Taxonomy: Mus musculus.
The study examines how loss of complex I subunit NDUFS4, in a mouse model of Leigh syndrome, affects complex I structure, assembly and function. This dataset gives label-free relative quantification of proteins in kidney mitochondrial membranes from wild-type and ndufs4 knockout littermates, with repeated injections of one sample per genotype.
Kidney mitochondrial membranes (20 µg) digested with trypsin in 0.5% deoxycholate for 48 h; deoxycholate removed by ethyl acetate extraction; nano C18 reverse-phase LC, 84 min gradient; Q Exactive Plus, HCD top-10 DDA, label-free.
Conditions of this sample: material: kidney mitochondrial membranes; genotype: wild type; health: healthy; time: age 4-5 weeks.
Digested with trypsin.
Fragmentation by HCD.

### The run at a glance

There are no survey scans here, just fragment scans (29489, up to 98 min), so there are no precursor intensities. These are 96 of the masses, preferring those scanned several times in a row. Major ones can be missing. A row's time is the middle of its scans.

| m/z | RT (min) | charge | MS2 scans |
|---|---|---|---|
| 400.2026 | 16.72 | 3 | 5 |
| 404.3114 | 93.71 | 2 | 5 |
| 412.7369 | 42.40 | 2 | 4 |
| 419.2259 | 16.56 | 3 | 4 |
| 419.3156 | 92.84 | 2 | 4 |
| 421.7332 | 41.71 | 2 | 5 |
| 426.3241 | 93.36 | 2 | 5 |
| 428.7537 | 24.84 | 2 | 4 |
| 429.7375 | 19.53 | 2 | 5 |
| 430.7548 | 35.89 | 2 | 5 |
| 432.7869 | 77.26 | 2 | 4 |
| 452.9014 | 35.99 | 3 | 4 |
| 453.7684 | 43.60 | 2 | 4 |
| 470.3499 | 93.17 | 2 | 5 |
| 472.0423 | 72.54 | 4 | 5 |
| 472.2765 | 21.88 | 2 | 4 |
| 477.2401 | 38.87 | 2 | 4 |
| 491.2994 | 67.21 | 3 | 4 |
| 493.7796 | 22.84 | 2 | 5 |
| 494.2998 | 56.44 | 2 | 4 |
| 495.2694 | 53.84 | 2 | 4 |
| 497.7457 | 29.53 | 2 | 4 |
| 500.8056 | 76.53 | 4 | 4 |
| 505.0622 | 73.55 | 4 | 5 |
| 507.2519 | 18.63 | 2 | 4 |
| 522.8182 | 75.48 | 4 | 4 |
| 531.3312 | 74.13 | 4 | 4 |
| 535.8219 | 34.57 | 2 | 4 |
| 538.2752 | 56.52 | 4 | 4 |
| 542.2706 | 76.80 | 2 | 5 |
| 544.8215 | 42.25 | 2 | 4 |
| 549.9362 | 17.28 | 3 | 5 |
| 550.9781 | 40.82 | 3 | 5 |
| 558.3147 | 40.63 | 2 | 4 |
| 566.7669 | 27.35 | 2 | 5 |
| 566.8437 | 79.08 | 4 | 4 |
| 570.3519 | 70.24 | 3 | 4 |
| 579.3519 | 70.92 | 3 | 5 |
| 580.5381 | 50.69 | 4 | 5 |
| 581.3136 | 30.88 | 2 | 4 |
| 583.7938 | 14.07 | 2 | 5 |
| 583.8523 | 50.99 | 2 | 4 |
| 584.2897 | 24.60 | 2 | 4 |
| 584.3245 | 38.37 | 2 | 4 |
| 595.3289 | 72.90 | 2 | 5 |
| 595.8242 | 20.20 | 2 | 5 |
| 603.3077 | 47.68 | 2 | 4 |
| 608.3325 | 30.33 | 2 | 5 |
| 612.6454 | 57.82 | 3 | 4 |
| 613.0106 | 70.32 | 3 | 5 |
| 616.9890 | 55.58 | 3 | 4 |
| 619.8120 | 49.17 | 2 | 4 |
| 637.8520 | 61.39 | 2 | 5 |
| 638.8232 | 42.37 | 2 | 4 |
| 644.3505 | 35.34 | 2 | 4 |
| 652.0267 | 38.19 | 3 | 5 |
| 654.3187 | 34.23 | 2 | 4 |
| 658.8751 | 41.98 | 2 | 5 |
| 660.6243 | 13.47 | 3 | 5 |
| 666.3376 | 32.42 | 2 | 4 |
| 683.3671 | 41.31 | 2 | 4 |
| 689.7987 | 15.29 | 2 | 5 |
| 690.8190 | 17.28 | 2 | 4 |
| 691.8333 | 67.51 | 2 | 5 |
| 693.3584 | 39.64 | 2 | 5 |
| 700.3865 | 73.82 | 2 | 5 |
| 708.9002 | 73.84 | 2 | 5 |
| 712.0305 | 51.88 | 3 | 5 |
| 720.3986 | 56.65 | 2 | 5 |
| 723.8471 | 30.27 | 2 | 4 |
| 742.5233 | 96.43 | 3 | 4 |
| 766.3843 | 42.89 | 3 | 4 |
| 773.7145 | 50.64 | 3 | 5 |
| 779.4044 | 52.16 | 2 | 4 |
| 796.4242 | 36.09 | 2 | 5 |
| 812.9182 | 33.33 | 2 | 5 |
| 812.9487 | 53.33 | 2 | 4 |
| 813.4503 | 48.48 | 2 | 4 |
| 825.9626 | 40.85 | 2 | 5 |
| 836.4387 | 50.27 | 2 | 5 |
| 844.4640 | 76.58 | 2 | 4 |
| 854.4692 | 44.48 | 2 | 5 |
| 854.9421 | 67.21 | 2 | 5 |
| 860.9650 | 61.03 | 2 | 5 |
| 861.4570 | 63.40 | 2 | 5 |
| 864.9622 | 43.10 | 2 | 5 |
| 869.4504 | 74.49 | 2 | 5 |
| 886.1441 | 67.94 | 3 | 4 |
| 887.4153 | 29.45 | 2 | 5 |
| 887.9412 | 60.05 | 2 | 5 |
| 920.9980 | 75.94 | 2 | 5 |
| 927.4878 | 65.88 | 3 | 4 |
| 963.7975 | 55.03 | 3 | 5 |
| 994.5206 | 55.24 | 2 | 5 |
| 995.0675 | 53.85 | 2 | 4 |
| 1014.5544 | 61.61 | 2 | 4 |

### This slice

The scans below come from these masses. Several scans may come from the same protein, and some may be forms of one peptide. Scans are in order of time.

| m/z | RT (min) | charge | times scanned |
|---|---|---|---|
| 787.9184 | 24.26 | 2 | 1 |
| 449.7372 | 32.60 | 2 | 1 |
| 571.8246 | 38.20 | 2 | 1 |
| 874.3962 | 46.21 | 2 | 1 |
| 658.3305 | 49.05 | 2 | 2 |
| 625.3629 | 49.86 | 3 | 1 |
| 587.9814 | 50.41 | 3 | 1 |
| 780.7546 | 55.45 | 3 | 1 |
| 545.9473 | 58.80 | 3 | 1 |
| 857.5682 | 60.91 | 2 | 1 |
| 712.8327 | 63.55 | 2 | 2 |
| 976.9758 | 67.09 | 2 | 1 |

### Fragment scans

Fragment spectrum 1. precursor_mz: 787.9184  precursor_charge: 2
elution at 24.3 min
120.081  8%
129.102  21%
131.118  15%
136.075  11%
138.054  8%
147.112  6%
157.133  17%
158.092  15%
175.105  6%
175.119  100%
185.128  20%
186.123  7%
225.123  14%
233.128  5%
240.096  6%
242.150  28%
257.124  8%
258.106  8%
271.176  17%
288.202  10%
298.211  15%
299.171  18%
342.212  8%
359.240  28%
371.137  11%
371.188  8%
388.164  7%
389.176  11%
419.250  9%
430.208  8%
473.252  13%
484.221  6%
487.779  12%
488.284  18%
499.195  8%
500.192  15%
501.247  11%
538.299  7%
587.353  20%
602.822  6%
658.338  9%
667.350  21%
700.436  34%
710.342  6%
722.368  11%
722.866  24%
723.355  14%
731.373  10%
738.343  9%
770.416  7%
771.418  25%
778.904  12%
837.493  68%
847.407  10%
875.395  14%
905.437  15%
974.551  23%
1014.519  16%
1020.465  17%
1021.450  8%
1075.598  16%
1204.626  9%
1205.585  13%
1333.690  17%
Top candidate: IQEETHHLVEAIR
Posterior probability: 99%
Identified fragments: 157.133: int. AI-CO | 158.092: y1-NH3 | 175.119: y1 | 185.128: int. AI | 225.123: b2-NH3 | 240.096: int. QE-H2O | 242.150: b2 | 258.106: int. QE | 271.176: y2-NH3 | 288.202: y2 | 342.212: y3-NH3 | 359.240: y3 | 371.188: b3 | 419.250: y7^2 | 487.779: y8^2 | 488.284: y4 | 538.299: y9^2 | 587.353: y5 | 602.822: y10^2 | 658.338: y11-H2O^2 | 667.350: y11^2 | 700.436: y6 | 710.342: a6 | 722.368: y12-H2O^2 | 722.866: y12-NH3^2 | 731.373: y12^2 | 738.343: b6 | 778.904: prec-H2O^2 | 837.493: y7 | 847.407: a7 | 875.395: b7 | 974.551: y8 | 1075.598: y9 | 1204.626: y10 | 1333.690: y11

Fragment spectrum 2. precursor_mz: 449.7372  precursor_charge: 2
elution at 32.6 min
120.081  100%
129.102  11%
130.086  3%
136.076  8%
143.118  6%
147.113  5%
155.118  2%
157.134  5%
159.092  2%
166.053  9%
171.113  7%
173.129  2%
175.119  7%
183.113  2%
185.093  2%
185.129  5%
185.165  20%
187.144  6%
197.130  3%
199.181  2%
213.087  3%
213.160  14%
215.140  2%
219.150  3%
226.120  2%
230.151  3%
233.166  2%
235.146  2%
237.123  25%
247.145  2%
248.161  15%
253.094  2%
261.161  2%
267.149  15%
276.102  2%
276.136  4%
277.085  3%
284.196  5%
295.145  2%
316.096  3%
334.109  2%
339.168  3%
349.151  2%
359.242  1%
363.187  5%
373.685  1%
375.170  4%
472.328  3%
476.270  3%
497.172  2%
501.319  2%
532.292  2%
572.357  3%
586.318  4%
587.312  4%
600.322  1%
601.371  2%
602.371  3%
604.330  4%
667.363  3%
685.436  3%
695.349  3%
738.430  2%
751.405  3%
Top candidate: FFQIDTK
Posterior probability: 99%
Identified fragments: 120.081: imm F | 129.102: y1-H2O | 130.086: y1-NH3 | 147.113: y1 | 230.151: y2-H2O | 248.161: y2 | 267.149: a2 | 276.136: int. FQ | 295.145: b2 | 363.187: y3 | 476.270: y4 | 586.318: y5-H2O | 604.330: y5 | 751.405: y6

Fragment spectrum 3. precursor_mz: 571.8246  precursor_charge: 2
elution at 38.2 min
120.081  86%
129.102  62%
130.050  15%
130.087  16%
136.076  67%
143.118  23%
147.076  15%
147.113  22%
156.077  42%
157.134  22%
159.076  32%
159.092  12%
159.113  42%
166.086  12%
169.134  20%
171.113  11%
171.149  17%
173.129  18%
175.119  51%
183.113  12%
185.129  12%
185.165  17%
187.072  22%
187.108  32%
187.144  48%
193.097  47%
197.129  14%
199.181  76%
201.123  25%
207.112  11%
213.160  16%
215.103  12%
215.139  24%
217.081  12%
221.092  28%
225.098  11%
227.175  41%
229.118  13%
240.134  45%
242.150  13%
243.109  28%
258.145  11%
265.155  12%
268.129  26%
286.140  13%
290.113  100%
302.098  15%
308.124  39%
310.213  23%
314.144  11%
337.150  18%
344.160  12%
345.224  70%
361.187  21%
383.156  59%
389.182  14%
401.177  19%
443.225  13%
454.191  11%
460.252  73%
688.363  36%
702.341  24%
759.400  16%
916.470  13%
Top candidate: ILTISTLSASH
Posterior probability: 90%
Identified fragments: 156.077: y1 | 199.181: a2 | 225.098: y2-H2O | 227.175: b2 | 243.109: y2 | 310.213: b3-H2O | 314.144: y3 | 401.177: y4 | 702.341: y7 | 916.470: y9

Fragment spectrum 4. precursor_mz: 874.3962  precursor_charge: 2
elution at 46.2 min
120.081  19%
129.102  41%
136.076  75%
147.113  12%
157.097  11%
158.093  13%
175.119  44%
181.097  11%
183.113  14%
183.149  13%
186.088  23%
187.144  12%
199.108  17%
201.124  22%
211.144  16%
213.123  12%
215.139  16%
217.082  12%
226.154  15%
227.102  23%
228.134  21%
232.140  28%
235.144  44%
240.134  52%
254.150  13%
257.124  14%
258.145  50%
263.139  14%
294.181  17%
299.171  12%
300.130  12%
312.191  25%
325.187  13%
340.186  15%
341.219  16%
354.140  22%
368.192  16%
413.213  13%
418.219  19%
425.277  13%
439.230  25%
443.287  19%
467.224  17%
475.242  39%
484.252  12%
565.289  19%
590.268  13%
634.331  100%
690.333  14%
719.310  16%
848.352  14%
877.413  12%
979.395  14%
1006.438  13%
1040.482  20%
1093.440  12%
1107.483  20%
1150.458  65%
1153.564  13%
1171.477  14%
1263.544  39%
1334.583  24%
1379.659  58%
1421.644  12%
Top candidate: VYGSGLTDQM(+15.99)DFWGR
Posterior probability: 50%
Identified fragments: 120.081: imm F | 136.076: imm Y | 158.093: y1-NH3 | 175.119: y1 | 232.140: y2 | 235.144: a2 | 263.139: b2 | 418.219: y3 | 565.289: y4 | 1006.438: y8-CH4SO | 1107.483: y9-CH4SO | 1171.477: y9 | 1421.644: y13-CH4SO

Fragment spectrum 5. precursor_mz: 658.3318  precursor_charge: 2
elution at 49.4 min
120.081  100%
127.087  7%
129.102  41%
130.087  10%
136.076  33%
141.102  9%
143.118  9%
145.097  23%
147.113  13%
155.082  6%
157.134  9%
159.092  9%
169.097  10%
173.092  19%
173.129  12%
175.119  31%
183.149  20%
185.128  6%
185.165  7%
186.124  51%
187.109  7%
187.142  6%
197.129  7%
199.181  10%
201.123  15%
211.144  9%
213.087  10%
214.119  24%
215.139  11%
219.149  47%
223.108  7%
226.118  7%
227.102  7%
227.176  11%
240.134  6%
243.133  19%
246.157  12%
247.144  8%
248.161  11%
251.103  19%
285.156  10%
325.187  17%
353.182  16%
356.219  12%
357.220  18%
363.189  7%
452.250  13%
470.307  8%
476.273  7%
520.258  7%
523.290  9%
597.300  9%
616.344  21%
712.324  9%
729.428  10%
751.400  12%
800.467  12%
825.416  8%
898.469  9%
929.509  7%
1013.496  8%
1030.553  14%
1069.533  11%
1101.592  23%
Compared with scan 2, the neutral mass is about 417.19 Da heavier. The peaks in common include scan 2's y1, y2, y3, y4 and y6.
Top candidate: FVGNFFQIDTK
Posterior probability: 85%
Identified fragments: 120.081: imm F | 129.102: y1-H2O | 130.087: y1-NH3 | 147.113: y1 | 219.149: a2 | 247.144: b2 | 248.161: y2 | 363.189: y3 | 476.273: y4 | 751.400: y6 | 898.469: y7 | 1069.533: y9

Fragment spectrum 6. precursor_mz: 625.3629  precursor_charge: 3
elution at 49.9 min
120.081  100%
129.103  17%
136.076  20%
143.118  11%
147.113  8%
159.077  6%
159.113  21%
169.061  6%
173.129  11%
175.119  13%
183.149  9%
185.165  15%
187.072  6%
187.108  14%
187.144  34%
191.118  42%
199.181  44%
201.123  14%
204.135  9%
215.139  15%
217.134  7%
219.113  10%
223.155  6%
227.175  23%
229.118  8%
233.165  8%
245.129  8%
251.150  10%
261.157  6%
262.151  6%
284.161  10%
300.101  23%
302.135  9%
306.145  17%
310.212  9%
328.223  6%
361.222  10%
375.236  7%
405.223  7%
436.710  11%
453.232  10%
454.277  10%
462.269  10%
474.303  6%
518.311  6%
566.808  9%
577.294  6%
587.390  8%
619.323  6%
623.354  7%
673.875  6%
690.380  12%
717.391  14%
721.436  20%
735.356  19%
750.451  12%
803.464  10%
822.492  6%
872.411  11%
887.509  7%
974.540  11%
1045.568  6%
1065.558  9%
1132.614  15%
Compared with scan 3, the neutral mass is about 731.43 Da heavier. Shared peaks include scan 3's b2. Shifted by that mass: that scan's y1 to 887.509 (y7 here), y2 to 974.540 (y8 here), y4 to 1132.614 (y10 here).
Top candidate: ILTISTLSASHYIVISR
Posterior probability: 99%
Identified fragments: 136.076: imm Y | 175.119: y1 | 199.181: a2 | 227.175: b2 | 262.151: y2 | 310.212: b3-H2O | 328.223: b3 | 375.236: y3 | 474.303: y4 | 566.808: y10^2 | 587.390: y5 | 623.354: y11^2 | 673.875: y12^2 | 717.391: y13^2 | 750.451: y6 | 887.509: y7 | 974.540: y8 | 1132.614: y10

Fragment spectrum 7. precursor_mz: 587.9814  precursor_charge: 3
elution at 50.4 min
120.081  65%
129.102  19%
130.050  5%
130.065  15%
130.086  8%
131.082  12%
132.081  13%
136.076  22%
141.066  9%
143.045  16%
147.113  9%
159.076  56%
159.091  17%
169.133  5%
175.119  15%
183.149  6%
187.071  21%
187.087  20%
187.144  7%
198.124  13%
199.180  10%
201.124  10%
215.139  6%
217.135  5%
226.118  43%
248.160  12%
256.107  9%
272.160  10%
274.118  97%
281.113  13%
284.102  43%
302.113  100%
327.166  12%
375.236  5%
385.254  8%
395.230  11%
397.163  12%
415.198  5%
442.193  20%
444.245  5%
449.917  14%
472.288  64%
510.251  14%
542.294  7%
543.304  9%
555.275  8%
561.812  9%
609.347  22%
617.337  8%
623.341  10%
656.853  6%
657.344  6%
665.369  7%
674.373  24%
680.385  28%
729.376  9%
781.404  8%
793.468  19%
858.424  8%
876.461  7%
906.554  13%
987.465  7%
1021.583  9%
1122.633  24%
Top candidate: DWLPQTDLLAHPSIR
Posterior probability: 99%
Identified fragments: 159.091: imm W | 175.119: y1 | 198.124: int. PQ-CO | 201.124: int. SI | 226.118: int. PQ | 274.118: a2 | 284.102: b2-H2O | 302.113: b2 | 327.166: int. PQT | 375.236: y3 | 415.198: b3 | 442.193: int. PQTD | 449.917: y12^3 | 472.288: y4 | 555.275: int. PQTDL | 561.812: y10^2 | 609.347: y5 | 617.337: y11-NH3^2 | 665.369: y12-H2O^2 | 674.373: y12^2 | 680.385: y6 | 793.468: y7 | 906.554: y8 | 1021.583: y9 | 1122.633: y10

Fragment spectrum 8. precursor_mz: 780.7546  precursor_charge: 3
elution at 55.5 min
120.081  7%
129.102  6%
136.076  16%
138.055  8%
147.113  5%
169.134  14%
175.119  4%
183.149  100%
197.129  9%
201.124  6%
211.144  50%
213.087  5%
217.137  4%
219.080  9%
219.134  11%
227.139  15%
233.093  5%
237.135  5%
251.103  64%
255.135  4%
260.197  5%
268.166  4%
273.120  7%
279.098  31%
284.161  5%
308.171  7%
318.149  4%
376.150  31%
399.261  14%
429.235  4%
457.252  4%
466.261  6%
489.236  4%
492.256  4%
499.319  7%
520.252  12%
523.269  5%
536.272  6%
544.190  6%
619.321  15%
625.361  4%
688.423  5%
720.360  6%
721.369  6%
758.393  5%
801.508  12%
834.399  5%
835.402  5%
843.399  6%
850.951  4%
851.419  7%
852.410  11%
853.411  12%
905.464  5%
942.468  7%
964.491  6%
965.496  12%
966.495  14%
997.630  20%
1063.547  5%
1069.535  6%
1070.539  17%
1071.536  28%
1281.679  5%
Top candidate: STIQEHFVEGSQPVLSDLLLK
Posterior probability: 90%
Identified fragments: 120.081: imm F | 129.102: y1-H2O | 147.113: y1 | 260.197: y2 | 284.161: b3-H2O | 499.319: y9^2 | 688.423: y6 | 801.508: y7 | 843.399: b7 | 942.468: b8 | 997.630: y9

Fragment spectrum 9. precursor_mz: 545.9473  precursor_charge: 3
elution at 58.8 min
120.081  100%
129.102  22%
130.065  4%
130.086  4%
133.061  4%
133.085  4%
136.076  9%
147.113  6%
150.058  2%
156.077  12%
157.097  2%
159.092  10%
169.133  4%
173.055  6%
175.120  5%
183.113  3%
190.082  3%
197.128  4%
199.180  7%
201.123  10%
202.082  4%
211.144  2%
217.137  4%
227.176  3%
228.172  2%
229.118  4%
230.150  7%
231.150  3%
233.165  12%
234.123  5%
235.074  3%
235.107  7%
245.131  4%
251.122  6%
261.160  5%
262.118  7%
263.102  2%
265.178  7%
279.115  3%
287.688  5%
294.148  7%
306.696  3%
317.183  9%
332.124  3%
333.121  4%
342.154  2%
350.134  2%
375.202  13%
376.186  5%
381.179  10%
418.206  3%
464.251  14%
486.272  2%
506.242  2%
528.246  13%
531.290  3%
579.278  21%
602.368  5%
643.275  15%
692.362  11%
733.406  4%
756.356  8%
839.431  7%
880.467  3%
Top candidate: VKNFLMFLDFSM(+15.99)K
Posterior probability: 99%
Identified fragments: 120.081: imm F | 129.102: y1-H2O | 130.086: y1-NH3 | 147.113: y1 | 211.144: b2-NH3 | 228.172: b2 | 230.150: y2-CH4SO | 294.148: y2 | 317.183: y3-CH4SO | 332.124: int. DFS-H2O | 350.134: int. DFS | 375.202: int. NFL | 376.186: int. FLD | 381.179: y3 | 464.251: y4-CH4SO | 506.242: int. NFLM | 528.246: y4 | 579.278: y5-CH4SO | 602.368: b5 | 643.275: y5 | 692.362: y6-CH4SO | 733.406: b6 | 756.356: y6 | 839.431: y7-CH4SO | 880.467: b7

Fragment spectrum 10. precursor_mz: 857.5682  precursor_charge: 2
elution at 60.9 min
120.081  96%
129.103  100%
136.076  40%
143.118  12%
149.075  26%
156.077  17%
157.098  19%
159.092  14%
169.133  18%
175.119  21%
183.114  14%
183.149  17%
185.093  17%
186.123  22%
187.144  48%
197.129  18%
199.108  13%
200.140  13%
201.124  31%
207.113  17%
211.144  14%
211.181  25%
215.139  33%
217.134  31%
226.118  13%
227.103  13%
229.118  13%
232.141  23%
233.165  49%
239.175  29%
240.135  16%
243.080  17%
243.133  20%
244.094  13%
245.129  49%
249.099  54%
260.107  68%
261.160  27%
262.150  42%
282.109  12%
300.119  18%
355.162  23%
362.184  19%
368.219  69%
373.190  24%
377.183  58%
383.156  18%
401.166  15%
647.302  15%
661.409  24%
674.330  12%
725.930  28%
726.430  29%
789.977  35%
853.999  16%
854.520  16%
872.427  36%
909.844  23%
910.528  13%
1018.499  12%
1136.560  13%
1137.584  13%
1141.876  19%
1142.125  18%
Top candidate: none found

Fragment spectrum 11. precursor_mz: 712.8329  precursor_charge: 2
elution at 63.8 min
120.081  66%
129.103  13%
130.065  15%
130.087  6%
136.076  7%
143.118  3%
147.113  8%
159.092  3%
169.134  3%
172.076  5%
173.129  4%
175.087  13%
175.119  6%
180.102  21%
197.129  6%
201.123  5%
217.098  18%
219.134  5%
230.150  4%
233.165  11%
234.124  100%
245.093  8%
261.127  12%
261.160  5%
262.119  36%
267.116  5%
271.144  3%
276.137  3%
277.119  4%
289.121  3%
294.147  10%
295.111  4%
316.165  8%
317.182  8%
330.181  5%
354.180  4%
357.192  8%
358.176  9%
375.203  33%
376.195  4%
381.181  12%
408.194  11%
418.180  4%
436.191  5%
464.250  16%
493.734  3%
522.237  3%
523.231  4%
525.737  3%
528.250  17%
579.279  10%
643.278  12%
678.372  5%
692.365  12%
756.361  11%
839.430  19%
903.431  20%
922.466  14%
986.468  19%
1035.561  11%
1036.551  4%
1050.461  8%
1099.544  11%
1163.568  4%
Relative to scan 9, this peptide measures about 211.17 Da lighter. Shared peaks include that scan's y1, y2, y3, y4, y5 and y6. Shifted by that mass: scan 9's b6 to 522.237 (b4 here).
Top candidate: NFLM(+15.99)FLDFSM(+15.99)K
Posterior probability: 99%
Identified fragments: 120.081: imm F | 129.103: y1-H2O | 130.087: y1-NH3 | 147.113: y1 | 230.150: y2-CH4SO | 233.165: int. FL-CO | 234.124: a2 | 245.093: b2-NH3 | 261.127: int. LM(+15.99) | 261.160: int. FL | 262.119: b2 | 267.116: int. M(+15.99)F-CO | 276.137: y2-H2O | 277.119: y2-NH3 | 294.147: y2 | 295.111: int. M(+15.99)F | 317.182: y3-CH4SO | 357.192: b3-H2O | 358.176: b3-NH3 | 375.203: b3 | 381.181: y3 | 408.194: int. FLM(+15.99) | 464.250: y4-CH4SO | 493.734: y8-CH4SO^2 | 522.237: b4 | 525.737: y8^2 | 528.250: y4 | 579.279: y5-CH4SO | 643.278: y5 | 692.365: y6-CH4SO | 756.361: y6 | 839.430: y7-CH4SO | 903.431: y7 | 986.468: y8-CH4SO | 1050.461: y8 | 1099.544: y9-CH4SO

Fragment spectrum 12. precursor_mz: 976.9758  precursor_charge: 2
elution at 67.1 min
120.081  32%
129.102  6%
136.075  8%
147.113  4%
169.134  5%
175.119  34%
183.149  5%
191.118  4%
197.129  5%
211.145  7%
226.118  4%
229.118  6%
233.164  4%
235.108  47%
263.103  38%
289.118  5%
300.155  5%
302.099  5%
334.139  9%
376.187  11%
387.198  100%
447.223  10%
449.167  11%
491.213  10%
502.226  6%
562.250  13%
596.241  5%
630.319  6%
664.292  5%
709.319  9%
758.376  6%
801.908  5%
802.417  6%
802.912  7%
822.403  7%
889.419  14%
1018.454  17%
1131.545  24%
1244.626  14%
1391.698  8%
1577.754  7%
Top candidate: DFIDAFLIEMQKDPDR
Posterior probability: 99%
Identified fragments: 120.081: imm F | 175.119: y1 | 229.118: int. ID | 235.108: a2 | 263.103: b2 | 300.155: int. IDA | 334.139: int. DAF | 376.187: b3 | 387.198: y3 | 447.223: int. FIDA | 491.213: b4 | 502.226: y4 | 562.250: b5 | 630.319: y5 | 709.319: b6 | 758.376: y6 | 822.403: b7 | 889.419: y7 | 1018.454: y8 | 1131.545: y9 | 1244.626: y10 | 1391.698: y11 | 1577.754: y13

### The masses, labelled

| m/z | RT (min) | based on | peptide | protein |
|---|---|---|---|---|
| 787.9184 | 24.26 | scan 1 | IQEETHHLVEAIR | Cyp2j5 |
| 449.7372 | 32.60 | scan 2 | FFQIDTK | Cyp2j5 |
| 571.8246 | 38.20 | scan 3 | ILTISTLSASH | Ugt3a2 (or a close relative) |
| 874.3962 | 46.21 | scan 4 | VYGSGLTDQM(+15.99)DFWGR (uncertain) | Ugt3a2 (or a close relative), if the peptide is right |
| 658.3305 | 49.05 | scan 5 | FVGNFFQIDTK | Cyp2j5 |
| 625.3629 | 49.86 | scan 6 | ILTISTLSASHYIVISR | Ugt3a2 |
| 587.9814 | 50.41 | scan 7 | DWLPQTDLLAHPSIR | Ugt3a2 |
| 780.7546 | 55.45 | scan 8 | STIQEHFVEGSQPVLSDLLLK | Ugt3a2 |
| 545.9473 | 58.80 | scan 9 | VKNFLMFLDFSM(+15.99)K | Ugt3a2 |
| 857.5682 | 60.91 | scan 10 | unknown | - |
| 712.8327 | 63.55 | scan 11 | NFLM(+15.99)FLDFSM(+15.99)K | Ugt3a2 |
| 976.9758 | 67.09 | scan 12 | DFIDAFLIEMQKDPDR | Cyp2j5 |

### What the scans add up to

- Scans 1, 2, 5 and 12: 4 peptides of Cytochrome P450 2J5 (Cyp2j5, O54749). These scans cover residues 52-62, 159-171 and 276-291 of its 501 residues.
- Scans 3, 6, 7, 8, 9 and 11: 6 peptides of UDP-glucuronosyltransferase 3A2 (Ugt3a2, Q8JZZ0). These scans cover residues 25-41, 201-213, 223-243 and 350-364 of its 523 residues. 1 of the peptides could also come from a close relative. Scan 4 may belong here too.